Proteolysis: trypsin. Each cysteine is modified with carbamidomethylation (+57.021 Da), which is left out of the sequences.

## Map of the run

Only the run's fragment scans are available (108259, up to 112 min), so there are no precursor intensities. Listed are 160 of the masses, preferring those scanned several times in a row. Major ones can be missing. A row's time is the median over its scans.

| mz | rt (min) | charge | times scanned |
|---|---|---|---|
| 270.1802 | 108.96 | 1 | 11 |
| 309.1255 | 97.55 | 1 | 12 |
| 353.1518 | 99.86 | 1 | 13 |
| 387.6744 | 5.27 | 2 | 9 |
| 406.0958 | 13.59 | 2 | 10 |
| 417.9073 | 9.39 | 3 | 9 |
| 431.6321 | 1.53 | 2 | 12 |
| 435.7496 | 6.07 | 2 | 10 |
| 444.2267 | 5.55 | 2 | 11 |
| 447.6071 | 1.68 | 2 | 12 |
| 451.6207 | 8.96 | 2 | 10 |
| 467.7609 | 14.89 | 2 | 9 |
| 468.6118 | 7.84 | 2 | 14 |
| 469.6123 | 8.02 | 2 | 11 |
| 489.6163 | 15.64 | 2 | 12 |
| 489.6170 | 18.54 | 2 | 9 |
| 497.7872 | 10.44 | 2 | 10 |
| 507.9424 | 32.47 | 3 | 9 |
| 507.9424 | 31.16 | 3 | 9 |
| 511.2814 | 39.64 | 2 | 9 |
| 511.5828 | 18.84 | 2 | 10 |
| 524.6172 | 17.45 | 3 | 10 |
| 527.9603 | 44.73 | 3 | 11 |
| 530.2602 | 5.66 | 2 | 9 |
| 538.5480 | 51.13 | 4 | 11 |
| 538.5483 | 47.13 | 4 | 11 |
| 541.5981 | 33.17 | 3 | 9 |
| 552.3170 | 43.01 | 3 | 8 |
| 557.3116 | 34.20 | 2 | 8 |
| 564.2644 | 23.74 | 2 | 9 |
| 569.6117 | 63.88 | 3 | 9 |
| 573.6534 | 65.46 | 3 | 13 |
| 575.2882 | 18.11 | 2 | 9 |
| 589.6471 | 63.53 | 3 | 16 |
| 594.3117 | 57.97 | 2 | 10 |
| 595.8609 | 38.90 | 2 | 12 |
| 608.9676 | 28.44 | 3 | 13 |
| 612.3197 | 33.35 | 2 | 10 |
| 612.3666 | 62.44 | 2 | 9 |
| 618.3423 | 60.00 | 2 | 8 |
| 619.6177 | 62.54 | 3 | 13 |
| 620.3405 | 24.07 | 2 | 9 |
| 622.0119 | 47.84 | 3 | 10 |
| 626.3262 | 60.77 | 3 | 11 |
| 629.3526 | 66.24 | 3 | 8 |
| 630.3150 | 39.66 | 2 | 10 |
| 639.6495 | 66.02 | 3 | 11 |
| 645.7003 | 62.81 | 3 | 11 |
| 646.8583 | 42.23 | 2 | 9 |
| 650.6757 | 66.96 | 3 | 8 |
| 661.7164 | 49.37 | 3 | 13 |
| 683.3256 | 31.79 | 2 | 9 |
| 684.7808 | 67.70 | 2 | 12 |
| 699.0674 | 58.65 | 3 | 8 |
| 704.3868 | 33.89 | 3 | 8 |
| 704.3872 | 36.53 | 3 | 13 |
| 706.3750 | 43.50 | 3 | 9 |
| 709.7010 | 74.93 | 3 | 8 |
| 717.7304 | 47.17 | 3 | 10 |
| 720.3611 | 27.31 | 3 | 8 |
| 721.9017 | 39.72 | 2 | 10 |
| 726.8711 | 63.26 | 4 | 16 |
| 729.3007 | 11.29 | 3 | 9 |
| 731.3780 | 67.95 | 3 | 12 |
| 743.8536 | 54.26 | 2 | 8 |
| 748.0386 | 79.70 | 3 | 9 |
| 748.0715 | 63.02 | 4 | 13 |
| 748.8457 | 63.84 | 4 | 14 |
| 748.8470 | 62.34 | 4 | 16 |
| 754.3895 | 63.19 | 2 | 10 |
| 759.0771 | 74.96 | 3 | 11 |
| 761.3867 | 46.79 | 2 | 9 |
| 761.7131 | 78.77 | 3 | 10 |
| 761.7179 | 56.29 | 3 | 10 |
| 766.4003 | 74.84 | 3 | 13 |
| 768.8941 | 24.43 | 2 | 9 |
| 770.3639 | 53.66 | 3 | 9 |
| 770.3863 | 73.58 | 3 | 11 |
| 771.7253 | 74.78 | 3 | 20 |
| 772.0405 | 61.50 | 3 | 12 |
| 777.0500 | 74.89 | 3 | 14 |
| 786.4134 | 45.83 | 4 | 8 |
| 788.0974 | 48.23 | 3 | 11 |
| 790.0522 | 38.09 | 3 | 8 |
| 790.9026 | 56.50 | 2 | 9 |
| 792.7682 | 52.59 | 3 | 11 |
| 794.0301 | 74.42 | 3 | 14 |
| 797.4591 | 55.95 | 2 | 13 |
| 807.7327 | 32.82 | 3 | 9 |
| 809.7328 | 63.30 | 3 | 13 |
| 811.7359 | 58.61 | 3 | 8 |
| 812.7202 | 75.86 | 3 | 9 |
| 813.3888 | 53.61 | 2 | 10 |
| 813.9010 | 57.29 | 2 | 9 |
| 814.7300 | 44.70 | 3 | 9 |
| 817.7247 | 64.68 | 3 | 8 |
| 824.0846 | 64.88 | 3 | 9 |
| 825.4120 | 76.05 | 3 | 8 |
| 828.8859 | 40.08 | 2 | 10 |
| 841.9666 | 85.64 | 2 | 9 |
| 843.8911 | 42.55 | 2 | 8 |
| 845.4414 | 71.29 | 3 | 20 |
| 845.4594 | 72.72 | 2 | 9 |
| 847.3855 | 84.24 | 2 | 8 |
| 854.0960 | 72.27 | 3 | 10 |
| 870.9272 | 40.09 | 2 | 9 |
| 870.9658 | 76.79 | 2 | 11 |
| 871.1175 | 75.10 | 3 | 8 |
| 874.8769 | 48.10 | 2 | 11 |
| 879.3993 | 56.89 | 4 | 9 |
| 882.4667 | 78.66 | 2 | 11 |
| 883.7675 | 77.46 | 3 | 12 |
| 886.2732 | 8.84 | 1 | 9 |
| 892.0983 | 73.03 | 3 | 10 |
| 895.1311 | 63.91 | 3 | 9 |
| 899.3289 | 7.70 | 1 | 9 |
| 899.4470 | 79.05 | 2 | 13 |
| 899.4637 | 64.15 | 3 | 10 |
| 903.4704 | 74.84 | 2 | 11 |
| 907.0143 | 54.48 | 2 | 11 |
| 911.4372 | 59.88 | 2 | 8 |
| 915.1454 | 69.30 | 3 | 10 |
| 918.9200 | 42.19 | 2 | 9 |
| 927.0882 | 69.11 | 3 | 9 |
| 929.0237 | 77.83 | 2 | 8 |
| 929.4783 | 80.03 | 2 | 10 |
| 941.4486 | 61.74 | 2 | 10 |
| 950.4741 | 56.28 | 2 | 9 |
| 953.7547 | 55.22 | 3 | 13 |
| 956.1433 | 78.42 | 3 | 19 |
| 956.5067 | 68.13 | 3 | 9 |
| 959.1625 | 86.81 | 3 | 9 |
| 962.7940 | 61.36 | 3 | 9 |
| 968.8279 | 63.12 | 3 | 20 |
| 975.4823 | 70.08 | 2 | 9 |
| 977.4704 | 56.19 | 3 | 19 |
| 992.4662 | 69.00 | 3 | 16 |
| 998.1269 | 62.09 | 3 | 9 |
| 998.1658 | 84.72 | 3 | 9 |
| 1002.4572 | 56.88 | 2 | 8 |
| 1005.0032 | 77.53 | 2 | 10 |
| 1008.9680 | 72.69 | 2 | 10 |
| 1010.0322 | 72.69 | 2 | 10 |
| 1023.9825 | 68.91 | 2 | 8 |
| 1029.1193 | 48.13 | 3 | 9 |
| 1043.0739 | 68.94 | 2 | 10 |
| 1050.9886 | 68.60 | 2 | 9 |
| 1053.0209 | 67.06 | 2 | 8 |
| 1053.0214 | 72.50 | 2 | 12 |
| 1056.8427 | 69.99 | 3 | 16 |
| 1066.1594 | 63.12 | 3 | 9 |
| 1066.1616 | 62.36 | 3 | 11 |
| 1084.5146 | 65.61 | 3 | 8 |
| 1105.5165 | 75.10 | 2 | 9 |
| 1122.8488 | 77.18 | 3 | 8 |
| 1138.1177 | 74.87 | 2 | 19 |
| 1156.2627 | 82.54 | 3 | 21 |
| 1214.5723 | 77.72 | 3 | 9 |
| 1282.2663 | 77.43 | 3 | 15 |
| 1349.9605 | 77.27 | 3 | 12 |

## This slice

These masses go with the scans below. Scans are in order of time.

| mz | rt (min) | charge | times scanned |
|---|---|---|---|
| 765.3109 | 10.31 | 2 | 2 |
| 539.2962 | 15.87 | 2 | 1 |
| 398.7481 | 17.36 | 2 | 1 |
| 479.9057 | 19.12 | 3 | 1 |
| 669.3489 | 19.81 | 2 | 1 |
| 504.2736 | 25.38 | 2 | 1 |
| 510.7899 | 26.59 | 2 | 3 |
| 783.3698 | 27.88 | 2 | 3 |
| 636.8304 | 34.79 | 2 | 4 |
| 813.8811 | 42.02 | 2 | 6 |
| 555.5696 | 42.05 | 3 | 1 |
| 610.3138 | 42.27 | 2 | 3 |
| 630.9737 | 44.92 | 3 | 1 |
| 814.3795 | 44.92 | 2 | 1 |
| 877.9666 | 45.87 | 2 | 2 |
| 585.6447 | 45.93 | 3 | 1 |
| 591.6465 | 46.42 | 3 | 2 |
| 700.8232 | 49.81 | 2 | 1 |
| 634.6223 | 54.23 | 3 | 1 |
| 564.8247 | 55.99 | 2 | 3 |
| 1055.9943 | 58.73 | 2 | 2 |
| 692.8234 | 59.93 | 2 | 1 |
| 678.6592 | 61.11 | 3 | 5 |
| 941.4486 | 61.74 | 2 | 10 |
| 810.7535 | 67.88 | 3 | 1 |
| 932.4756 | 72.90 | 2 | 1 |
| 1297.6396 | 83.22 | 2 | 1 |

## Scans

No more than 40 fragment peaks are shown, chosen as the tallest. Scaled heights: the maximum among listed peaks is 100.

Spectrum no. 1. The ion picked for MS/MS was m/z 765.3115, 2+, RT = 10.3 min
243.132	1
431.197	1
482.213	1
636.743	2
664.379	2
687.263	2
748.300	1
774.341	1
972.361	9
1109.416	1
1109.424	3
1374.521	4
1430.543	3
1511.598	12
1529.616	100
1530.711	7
Peptide: VGTYHTDCNCFR
Match probability: 0.90
Peak assignments:
482.213,y3
636.743,y9 2+
687.263,y10 2+
774.341,b7
972.361,y7
1109.424,y8
1430.543,y11
1529.616,parent

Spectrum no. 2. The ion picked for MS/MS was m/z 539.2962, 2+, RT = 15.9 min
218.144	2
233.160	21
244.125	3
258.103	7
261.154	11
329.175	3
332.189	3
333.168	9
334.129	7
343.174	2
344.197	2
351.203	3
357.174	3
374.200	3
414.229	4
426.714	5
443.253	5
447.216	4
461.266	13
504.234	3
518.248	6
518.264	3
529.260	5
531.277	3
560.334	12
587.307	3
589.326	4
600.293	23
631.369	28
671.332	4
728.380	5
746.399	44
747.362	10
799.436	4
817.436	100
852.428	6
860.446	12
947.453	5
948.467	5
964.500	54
Peptide: LFADAVKDAK
Match probability: 0.99
Peak assignments:
218.144,y2
233.160,a2
244.125,int. KD
261.154,b2
332.189,b3
333.168,y3
357.174,int. ADAV
414.229,int. DAVK
443.253,y4-H2O
447.216,b4
461.266,y4
518.264,b5
560.334,y5
631.369,y6
728.380,y7-H2O
746.399,y7
799.436,y8-H2O
817.436,y8
860.446,b8
964.500,y9

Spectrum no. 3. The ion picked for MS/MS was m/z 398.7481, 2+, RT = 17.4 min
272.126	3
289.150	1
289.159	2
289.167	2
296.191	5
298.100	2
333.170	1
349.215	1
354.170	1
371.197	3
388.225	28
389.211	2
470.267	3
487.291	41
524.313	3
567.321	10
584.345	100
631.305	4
Peptide: VLPVVNR
Match probability: 0.90
Peak assignments:
289.159,y2
296.191,int. PVV
349.215,y6 2+
371.197,y3-NH3
388.225,y3
470.267,y4-NH3
487.291,y4
567.321,y5-NH3
584.345,y5

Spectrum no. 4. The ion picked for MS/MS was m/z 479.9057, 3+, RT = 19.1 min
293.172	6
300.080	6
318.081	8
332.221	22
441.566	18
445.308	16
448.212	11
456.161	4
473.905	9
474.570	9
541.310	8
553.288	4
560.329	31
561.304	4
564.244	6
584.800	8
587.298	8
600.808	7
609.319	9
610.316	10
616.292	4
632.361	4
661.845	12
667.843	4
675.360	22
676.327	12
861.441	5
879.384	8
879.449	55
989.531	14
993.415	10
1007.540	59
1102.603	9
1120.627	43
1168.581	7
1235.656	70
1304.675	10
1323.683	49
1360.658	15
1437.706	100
Peptide: DSDIKGFDDLKGK
Match probability: 0.99
Peak assignments:
300.080,b3-H2O
332.221,y3
441.566,y12 3+
445.308,y4
448.212,int. KGFD
473.905,parent-H2O 3+
560.329,y5
609.319,y11-H2O 2+
616.292,b6
661.845,y12 2+
675.360,y6
861.441,y8-H2O
879.449,y8
989.531,y9-H2O
993.415,b9
1007.540,y9
1102.603,y10-H2O
1120.627,y10
1235.656,y11
1304.675,y12-H2O
1437.706,parent

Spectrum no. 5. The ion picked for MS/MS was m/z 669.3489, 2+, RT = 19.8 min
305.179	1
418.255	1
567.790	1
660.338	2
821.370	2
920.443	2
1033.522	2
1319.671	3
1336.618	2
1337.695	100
Peptide: IRDEYSGVLTGK
Match probability: 0.90
Peak assignments:
305.179,y3
567.790,b10 2+
660.338,parent-H2O 2+
821.370,b7
920.443,b8
1033.522,b9
1337.695,parent

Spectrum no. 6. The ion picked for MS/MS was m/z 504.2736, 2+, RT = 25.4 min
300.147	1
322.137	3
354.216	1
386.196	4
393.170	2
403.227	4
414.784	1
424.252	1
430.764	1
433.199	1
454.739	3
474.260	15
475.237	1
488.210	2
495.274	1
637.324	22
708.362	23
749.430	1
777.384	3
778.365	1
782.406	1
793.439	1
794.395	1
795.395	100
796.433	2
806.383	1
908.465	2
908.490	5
Peptide: VISAYALDR
Match probability: 0.98
Peak assignments:
322.137,int. SAY
386.196,y3-NH3
403.227,y3
454.739,y8 2+
474.260,y4
495.274,parent-H2O 2+
637.324,y5
708.362,y6
777.384,y7-H2O
778.365,y7-NH3
795.395,y7
908.490,y8

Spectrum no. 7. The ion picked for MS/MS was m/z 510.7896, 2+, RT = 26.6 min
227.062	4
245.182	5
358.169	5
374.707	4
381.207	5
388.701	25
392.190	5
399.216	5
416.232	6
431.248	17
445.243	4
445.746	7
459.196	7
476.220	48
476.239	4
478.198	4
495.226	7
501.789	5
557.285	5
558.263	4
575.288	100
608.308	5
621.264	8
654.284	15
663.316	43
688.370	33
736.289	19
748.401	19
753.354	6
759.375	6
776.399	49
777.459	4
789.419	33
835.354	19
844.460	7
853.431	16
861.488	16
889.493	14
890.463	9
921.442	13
Peptide: DKNHPAILI
Match probability: 0.99
Peak assignments:
245.182,y2
358.169,b3
388.701,b7 2+
445.243,b8 2+
478.198,b4-NH3
495.226,b4
501.789,parent-H2O 2+
663.316,b6
748.401,a7
759.375,b7-NH3
776.399,b7
777.459,y7
861.488,a8
889.493,b8

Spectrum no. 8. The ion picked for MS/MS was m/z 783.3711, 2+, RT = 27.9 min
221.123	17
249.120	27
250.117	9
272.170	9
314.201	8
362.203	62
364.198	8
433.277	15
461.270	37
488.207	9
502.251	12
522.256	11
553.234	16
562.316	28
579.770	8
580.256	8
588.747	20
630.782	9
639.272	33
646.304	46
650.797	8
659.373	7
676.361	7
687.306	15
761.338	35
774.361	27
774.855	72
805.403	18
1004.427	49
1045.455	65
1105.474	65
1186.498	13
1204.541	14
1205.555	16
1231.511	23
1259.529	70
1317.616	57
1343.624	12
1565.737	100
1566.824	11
Peptide: TFIVTNEDGSETPR
Match probability: 0.99
Peak assignments:
221.123,a2
249.120,b2
272.170,y2
362.203,b3
433.277,a4
461.270,b4
502.251,y4
553.234,y10 2+
562.316,b5
646.304,y6
650.797,y12-NH3 2+
676.361,b6
761.338,y7
774.361,parent-H2O 2+
774.855,parent-NH3 2+
805.403,b7
1004.427,y9
1105.474,y10
1204.541,y11
1205.555,y11 M+1
1317.616,y12
1565.737,parent

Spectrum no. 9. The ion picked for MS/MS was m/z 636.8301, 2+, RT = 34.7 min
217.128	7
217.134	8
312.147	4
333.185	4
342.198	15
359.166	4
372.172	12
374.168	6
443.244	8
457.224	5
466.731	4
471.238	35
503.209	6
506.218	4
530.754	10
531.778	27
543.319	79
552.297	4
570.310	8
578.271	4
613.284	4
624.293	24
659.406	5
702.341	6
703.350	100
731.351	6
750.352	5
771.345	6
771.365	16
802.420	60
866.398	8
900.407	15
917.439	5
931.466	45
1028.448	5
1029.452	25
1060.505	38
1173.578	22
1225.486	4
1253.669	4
Peptide: VLEEVCPLSAR
Match probability: 0.99
Peak assignments:
333.185,y3
342.198,b3
372.172,int. LEE
443.244,a4
457.224,y8-H2O 2+
471.238,b4
530.754,y9 2+
543.319,y5
552.297,b5-H2O
570.310,b5
703.350,y6
802.420,y7
931.466,y8
1060.505,y9
1173.578,y10

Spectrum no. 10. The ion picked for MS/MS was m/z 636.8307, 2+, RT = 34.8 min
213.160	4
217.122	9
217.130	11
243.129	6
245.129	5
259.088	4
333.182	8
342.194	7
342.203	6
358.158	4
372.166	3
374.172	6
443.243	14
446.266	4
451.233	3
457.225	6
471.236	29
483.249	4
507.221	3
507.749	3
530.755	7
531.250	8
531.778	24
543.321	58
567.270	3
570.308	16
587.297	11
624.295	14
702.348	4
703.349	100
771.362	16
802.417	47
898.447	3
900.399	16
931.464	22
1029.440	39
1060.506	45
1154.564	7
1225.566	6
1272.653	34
Same precursor as scan 9 and at about the same time. Shared peaks include scan 9's b5, y3, y5, y6, y7, y8, y9 and y9 2+.
Peptide: VLEEVCPLSAR
Match probability: 0.99
Peak assignments:
213.160,b2
333.182,y3
342.203,b3
358.158,int. EEV
446.266,y4
457.225,y8-H2O 2+
471.236,b4
530.755,y9 2+
543.321,y5
570.308,b5
587.297,y10 2+
703.349,y6
802.417,y7
931.464,y8
1060.506,y9
1272.653,parent

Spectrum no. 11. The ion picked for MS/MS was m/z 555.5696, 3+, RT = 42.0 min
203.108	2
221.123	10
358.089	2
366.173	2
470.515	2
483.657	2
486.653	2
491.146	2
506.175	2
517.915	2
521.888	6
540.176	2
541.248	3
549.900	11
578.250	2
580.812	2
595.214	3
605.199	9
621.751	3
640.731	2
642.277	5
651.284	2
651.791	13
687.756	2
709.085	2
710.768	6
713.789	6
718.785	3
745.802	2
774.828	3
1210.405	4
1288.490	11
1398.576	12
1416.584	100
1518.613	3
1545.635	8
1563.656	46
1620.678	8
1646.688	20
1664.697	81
Peptide: none found

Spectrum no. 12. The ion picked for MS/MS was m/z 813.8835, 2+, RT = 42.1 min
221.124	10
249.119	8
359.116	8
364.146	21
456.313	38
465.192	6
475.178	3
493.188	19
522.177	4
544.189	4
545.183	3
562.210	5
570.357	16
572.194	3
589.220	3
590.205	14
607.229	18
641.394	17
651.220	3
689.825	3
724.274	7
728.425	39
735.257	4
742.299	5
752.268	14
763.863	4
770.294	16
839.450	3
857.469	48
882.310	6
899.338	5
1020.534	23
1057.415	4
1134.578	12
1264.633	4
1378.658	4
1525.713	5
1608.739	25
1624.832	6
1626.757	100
Peptide: TFDENYESANPLVK
Match probability: 0.99
Peak assignments:
221.124,a2
249.119,b2
359.116,int. DEN
364.146,b3
456.313,y4
465.192,a4
475.178,b4-H2O
493.188,b4
522.177,int. DENY
570.357,y5
589.220,b5-H2O
590.205,b5-NH3
607.229,b5
641.394,y6
689.825,y12 2+
728.425,y7
742.299,a6
770.294,b6
839.450,y8-H2O
857.469,y8
882.310,b7-NH3
899.338,b7
1020.534,y9
1057.415,b9
1134.578,y10
1378.658,y12
1525.713,y13
1626.757,parent

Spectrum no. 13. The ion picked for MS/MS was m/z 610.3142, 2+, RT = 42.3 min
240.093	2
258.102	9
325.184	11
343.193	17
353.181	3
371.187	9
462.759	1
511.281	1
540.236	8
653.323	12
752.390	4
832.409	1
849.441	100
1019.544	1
Peptide: EAGIPVISYDR
Match probability: 0.99
Peak assignments:
240.093,b3-H2O
258.102,b3
343.193,a4
353.181,b4-H2O
371.187,b4
540.236,y4
653.323,y5
752.390,y6
832.409,y7-NH3
849.441,y7
1019.544,y9

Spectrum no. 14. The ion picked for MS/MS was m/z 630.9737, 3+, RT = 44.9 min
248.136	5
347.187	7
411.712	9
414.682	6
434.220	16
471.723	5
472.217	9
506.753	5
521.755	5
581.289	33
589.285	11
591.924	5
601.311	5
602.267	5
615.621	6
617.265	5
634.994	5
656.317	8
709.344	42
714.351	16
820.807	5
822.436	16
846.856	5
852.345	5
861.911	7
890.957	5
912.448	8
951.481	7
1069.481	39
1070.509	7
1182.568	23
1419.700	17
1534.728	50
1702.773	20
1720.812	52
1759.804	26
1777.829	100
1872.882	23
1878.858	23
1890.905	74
Peptide: IGWDKNPEELQFSAEK
Match probability: 0.99
Peak assignments:
347.187,y3
411.712,y7 2+
434.220,y4
472.217,b4
581.289,y5
589.285,y10 2+
709.344,y6
714.351,b6
822.436,y7
951.481,y8
1069.481,b9
1182.568,b10
1419.700,y12
1534.728,y13
1702.773,y14-H2O
1720.812,y14
1759.804,y15-H2O
1777.829,y15
1890.905,parent

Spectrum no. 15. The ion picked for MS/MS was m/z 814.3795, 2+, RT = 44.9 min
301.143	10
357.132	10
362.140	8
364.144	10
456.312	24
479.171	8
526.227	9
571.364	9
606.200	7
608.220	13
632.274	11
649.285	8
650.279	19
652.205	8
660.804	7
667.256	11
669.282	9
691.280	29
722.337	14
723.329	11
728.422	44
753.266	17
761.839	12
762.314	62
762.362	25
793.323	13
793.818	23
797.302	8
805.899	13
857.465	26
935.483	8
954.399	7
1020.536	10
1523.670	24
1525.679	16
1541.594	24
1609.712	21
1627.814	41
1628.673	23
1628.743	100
Peptide: TFDENYESANPLVK as its M+1 isotope
Match probability: 0.65
Not ruled out: TFDEN[Deamidated]YESANPLVK 0.15; something else 0.20
Peak assignments (first sequence):
364.144,b3
456.312,y4
728.422,y7
753.266,b6-NH3
857.465,y8
1020.536,y9
1525.679,y13

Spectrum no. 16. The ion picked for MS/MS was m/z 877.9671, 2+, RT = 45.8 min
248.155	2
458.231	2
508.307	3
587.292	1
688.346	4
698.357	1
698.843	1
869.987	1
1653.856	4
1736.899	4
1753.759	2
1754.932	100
Peptide: TKVEETGGANFIFITK
Match probability: 0.60
Not ruled out: something else 0.40
Peak assignments:
508.307,y4
688.346,b6
1653.856,y15
1754.932,parent

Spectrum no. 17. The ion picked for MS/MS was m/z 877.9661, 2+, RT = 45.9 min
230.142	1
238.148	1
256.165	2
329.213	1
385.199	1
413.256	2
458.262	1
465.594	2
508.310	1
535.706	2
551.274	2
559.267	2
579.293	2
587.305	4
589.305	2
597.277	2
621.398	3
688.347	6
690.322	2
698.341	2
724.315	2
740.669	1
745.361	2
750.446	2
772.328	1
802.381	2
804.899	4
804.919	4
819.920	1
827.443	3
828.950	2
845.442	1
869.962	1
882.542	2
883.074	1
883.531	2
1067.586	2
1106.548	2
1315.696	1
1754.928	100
Peptide: TKVEETGGANFIFITK
Match probability: 0.99
Peak assignments:
329.213,b3
458.262,b4
508.310,y4
559.267,b11-NH3 2+
587.305,b5
621.398,y5
688.347,b6
745.361,b7
750.446,y6-H2O
802.381,b8
804.919,b15 2+
827.443,y15 2+
1067.586,y10
1754.928,parent

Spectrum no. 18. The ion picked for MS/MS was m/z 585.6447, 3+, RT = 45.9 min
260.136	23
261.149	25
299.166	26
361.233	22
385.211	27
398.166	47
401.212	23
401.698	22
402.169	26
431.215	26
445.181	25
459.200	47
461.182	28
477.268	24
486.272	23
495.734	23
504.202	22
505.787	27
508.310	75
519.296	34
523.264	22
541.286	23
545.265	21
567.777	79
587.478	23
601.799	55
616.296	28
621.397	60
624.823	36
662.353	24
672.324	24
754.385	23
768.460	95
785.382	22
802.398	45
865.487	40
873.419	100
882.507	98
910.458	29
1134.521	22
The same neutral mass as scan 17, in a different charge state and at about the same time. Recurring here: that scan's b8, y4 and y5.
Peptide: TKVEETGGANFIFITK
Match probability: 0.90
Peak assignments:
401.698,b8 2+
477.268,y8 2+
505.787,y9 2+
508.310,y4
567.777,b11 2+
621.397,y5
754.385,b14 2+
768.460,y6
785.382,b8-NH3
802.398,b8
865.487,y7-NH3
873.419,b9
882.507,y7
1134.521,b11

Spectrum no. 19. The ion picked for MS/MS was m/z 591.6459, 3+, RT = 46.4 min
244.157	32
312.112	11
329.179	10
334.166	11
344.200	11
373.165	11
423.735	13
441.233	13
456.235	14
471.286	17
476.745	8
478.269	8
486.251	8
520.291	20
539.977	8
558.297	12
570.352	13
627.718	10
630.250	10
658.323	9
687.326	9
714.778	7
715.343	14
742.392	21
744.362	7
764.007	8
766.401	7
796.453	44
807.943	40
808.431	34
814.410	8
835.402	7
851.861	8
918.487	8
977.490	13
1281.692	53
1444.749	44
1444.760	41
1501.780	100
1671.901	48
Peptide: TGLGYLEKDPEVNIPK
Match probability: 0.99
Peak assignments:
329.179,b4
456.235,y8 2+
471.286,y4
486.251,int. LEKD
520.291,y9 2+
570.352,y5
742.392,y13-H2O 2+
796.453,y7
807.943,y14 2+
977.490,b9
1281.692,y11
1444.760,y12
1501.780,y13
1671.901,y15

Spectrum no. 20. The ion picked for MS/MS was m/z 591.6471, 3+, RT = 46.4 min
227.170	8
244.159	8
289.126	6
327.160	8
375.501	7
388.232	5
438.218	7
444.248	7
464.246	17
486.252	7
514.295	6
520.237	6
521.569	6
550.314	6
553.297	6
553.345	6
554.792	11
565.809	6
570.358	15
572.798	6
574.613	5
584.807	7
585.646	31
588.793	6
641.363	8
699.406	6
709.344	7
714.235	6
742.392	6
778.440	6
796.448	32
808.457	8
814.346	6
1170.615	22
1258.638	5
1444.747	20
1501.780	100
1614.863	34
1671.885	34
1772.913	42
The same precursor as scan 19 and at about the same time. Recurring here: that scan's y5, y7, y12, y13 and y15.
Peptide: TGLGYLEKDPEVNIPK
Match probability: 0.99
Peak assignments:
244.159,y2
486.252,int. LEKD
553.297,int. PEVNI
553.345,y5-NH3
570.358,y5
584.807,y10 2+
585.646,parent-H2O 3+
641.363,y11 2+
699.406,y6
742.392,y13-H2O 2+
778.440,y7-H2O
796.448,y7
1444.747,y12
1501.780,y13
1614.863,y14
1671.885,y15

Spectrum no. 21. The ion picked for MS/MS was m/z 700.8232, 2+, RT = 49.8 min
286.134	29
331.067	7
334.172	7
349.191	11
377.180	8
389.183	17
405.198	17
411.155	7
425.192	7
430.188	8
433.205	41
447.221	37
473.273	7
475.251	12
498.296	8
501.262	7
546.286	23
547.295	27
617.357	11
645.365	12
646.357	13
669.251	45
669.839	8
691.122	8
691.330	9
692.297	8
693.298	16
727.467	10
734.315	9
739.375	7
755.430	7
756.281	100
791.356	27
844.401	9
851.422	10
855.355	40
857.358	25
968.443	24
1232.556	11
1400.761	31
Peptide: AVDFLVSDEM[Oxidation]MK
Match probability: 0.45
Not ruled out: AVDFLVSDEMM[Oxidation]K 0.40
Peak assignments (first sequence):
286.134,b3
425.192,y3
433.205,b4
475.251,int. VDFL
546.286,b5
645.365,b6
669.251,y5
692.297,parent-NH3 2+
756.281,y6
791.356,y7-CH4SO
855.355,y7
968.443,y8

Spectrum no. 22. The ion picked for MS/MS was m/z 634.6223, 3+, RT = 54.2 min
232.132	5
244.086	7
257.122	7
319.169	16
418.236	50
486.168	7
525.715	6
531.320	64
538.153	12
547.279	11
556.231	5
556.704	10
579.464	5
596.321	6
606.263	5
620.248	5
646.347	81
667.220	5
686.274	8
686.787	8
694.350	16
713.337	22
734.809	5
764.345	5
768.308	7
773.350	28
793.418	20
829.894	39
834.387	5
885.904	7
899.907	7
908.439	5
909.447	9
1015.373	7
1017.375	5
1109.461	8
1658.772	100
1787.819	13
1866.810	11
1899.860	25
Peptide: NEISKFDCDFDLVSGR
Match probability: 0.99
Peak assignments:
319.169,y3
418.236,y4
531.320,y5
538.153,int. FDCD
620.248,b10-NH3 2+
646.347,y6
686.274,b11 2+
764.345,y13-H2O 2+
773.350,y13 2+
793.418,y7
829.894,y14 2+
834.387,b7
885.904,y15-NH3 2+
908.439,y8
1109.461,b9
1658.772,y14
1787.819,y15

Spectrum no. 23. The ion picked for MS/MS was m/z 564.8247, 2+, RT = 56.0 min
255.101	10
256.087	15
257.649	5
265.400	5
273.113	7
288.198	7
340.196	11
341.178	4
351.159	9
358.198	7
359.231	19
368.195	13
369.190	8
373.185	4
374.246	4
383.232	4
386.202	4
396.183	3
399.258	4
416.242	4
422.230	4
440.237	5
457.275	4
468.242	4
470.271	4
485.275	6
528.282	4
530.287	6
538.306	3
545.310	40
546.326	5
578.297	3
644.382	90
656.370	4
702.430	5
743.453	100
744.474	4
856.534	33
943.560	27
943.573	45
Peptide: GQSLVVWAIR
Match probability: 0.99
Peak assignments:
256.087,b3-NH3
273.113,b3
288.198,y2
359.231,y3
368.195,b4-H2O
386.202,b4
399.258,int. SLVV
457.275,a5
468.242,b5-NH3
470.271,int. VWAI
485.275,b5
528.282,y4-NH3
545.310,y4
644.382,y5
743.453,y6
856.534,y7
943.573,y8

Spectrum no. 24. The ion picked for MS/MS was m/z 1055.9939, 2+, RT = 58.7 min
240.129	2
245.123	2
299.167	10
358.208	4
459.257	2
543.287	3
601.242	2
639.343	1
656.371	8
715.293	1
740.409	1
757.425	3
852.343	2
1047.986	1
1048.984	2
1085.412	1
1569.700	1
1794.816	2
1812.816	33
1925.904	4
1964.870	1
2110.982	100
Peptide: NALPFITGTLCAHNCMYK
Match probability: 0.99
Peak assignments:
299.167,b3
358.208,int. LPF
459.257,int. PFIT
543.287,b5
601.242,y4
639.343,b6-NH3
656.371,b6
715.293,y5
740.409,b7-NH3
757.425,b7
852.343,y6
1794.816,y15-H2O
1812.816,y15
1925.904,y16
1964.870,b17
2110.982,parent

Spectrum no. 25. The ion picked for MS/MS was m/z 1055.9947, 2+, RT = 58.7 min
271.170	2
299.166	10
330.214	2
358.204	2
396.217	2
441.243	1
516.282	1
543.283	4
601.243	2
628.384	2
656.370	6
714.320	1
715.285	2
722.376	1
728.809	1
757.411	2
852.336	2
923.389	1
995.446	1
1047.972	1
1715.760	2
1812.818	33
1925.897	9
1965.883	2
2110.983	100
Same precursor as scan 24 and at about the same time. The peaks in common include scan 24's b5, b6, b7, y4, y5, y6, y15 and y16.
Peptide: NALPFITGTLCAHNCMYK
Match probability: 0.99
Peak assignments:
271.170,a3
299.166,b3
396.217,b4
543.283,b5
601.243,y4
656.370,b6
715.285,y5
757.411,b7
852.336,y6
923.389,y7
1715.760,y14
1812.818,y15
1925.897,y16

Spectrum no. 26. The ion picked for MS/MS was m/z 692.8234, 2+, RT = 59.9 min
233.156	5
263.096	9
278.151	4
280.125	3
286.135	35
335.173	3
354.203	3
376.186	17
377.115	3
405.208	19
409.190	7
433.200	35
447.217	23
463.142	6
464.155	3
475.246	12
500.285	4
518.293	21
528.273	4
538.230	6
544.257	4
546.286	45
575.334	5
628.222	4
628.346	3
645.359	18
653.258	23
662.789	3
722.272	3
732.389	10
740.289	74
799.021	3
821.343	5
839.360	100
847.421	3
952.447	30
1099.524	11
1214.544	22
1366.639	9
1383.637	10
Peptide: AVDFLVSDEMMK
Match probability: 0.99
Peak assignments:
278.151,y2
286.135,b3
376.186,int. DFL
405.208,a4
409.190,y3
433.200,b4
518.293,a5
528.273,b5-H2O
538.230,y4
546.286,b5
645.359,b6
653.258,y5
722.272,y6-H2O
732.389,b7
740.289,y6
821.343,y7-H2O
839.360,y7
847.421,b8
952.447,y8
1099.524,y9
1214.544,y10

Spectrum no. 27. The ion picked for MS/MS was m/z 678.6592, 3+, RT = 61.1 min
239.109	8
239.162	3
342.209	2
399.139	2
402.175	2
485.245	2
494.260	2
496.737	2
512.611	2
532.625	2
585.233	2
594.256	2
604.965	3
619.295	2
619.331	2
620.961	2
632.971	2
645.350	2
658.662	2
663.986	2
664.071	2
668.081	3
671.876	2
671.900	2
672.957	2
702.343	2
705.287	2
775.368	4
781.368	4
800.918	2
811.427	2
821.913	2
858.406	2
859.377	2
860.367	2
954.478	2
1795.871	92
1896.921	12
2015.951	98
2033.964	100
Peptide: unknown

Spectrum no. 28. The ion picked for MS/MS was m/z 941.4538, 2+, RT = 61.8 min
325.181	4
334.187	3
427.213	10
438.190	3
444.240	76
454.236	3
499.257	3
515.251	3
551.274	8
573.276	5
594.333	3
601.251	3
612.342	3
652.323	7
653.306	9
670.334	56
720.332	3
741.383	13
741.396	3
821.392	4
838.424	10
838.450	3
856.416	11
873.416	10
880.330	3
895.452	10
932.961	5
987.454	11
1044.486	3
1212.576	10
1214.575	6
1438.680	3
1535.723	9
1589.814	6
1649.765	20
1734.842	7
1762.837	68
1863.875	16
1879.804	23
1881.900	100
Peptide: FLHTLEDMGPAPEPNLT
Match probability: 0.99
Peak assignments:
427.213,y4-NH3
444.240,y4
499.257,b4
594.333,b5-H2O
612.342,b5
652.323,y6-H2O
653.306,y6-NH3
670.334,y6
741.383,y7
741.396,b6
821.392,y8-NH3
838.424,y8
856.416,b7
873.416,b16-NH3 2+
895.452,y9
932.961,parent-NH3 2+
987.454,b8
1044.486,b9
1212.576,b11
1438.680,b13
1535.723,b14
1649.765,b15
1734.842,y16
1762.837,b16
1881.900,parent

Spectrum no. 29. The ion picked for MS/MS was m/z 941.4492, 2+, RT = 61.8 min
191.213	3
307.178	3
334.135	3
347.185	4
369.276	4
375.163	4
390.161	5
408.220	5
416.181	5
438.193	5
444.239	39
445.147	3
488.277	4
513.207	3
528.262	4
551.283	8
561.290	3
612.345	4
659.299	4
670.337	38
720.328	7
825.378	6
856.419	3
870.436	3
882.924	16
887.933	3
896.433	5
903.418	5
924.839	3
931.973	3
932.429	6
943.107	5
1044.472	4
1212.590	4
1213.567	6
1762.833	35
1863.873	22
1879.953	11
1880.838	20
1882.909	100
Same precursor as scan 28 and at about the same time. Shared peaks include that scan's b5, b7, b9, b16, y4 and y6.
Peptide: FLHTLEDMGPAPEPNLT
Match probability: 0.90
Peak assignments:
347.185,y3
438.193,int. PEPN
444.239,y4
612.345,b5
670.337,y6
825.378,b15 2+
856.419,b7
1044.472,b9
1762.833,b16

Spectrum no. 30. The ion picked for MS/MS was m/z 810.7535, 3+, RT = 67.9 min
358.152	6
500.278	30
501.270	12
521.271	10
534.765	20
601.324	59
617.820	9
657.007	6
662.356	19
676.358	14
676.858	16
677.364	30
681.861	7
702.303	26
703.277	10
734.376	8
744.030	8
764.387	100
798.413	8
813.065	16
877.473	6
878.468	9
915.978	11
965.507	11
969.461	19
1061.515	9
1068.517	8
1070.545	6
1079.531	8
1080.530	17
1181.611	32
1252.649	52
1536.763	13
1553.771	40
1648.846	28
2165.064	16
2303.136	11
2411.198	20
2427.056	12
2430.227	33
Peptide: NKNEDTPIGVLAVDSIYTPVER
Match probability: 0.90
Peak assignments:
500.278,y4
534.765,b10 2+
601.324,y5
617.820,b12-H2O 2+
676.358,b13 2+
676.858,b13 2+ M+1
681.861,y12 2+
702.303,b6
764.387,y6
877.473,y7
969.461,b9
1061.515,y9-H2O
1068.517,b10
1079.531,y9
1181.611,b11
1252.649,b12
1536.763,b15-NH3
1553.771,b15
1648.846,b16-H2O
2430.227,parent

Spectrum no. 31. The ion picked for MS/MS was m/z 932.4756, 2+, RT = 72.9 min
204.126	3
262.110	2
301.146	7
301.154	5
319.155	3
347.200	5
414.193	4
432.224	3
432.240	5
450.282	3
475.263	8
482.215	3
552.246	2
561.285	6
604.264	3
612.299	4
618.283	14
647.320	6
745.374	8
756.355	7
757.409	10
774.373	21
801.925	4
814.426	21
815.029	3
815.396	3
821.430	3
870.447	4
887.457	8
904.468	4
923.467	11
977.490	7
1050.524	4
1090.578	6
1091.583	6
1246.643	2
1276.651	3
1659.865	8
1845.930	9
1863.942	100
Peptide: GFGLGADGVLYGPVEIDGK
Match probability: 0.99
Peak assignments:
301.154,y3-H2O
319.155,y3
432.224,b5
432.240,y4
561.285,y5
618.283,b7
745.374,y15 2+
756.355,b9-H2O
757.409,y7
774.373,b9
801.925,y16 2+
814.426,y8
821.430,y17-H2O 2+
887.457,b10
923.467,parent-H2O 2+
977.490,y9
1050.524,b11
1090.578,y10
1091.583,y10 M+1
1246.643,y12
1659.865,y17
1863.942,parent

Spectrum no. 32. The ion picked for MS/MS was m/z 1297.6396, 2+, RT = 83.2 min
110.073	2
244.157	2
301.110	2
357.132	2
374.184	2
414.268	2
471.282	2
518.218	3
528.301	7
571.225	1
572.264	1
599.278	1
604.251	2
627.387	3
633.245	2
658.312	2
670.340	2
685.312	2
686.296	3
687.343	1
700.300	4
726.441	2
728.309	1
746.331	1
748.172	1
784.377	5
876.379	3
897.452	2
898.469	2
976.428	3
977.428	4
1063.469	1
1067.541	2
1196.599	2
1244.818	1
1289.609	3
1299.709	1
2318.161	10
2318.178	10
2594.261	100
Peptide: FEPSGDLETPYEFEQVVVGGAVPK
Match probability: 0.90
Peak assignments:
414.268,y4
471.282,y5
518.218,b5
528.301,y6
627.387,y7
633.245,b6
726.441,y8
728.309,b7-H2O
746.331,b7
976.428,b9
1067.541,y20 2+
2318.161,y22
2594.261,parent

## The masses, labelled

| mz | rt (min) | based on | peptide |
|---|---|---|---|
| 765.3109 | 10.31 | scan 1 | VGTYHTDCNCFR |
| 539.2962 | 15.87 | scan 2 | LFADAVKDAK |
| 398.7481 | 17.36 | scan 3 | VLPVVNR |
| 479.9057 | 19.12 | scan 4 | DSDIKGFDDLKGK |
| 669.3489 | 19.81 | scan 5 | IRDEYSGVLTGK |
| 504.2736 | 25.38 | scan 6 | VISAYALDR |
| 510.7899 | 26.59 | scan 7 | DKNHPAILI |
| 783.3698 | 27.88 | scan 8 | TFIVTNEDGSETPR |
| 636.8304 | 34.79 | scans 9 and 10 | VLEEVCPLSAR |
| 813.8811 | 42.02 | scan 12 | TFDENYESANPLVK |
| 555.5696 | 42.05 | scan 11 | unknown |
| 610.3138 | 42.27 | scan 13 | EAGIPVISYDR |
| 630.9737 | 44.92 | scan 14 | IGWDKNPEELQFSAEK |
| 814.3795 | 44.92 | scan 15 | TFDENYESANPLVK as its M+1 isotope (uncertain) |
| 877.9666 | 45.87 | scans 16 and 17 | TKVEETGGANFIFITK |
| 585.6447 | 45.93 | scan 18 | TKVEETGGANFIFITK |
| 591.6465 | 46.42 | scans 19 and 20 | TGLGYLEKDPEVNIPK |
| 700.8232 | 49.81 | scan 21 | AVDFLVSDEM[Oxidation]MK (site uncertain) |
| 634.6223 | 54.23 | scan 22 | NEISKFDCDFDLVSGR |
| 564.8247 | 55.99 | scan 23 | GQSLVVWAIR |
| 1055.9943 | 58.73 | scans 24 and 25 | NALPFITGTLCAHNCMYK |
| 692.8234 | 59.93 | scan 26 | AVDFLVSDEMMK |
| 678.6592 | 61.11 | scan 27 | unknown |
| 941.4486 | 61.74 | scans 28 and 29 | FLHTLEDMGPAPEPNLT |
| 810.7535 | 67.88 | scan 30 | NKNEDTPIGVLAVDSIYTPVER |
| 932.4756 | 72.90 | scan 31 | GFGLGADGVLYGPVEIDGK |
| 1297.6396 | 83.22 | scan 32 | FEPSGDLETPYEFEQVVVGGAVPK |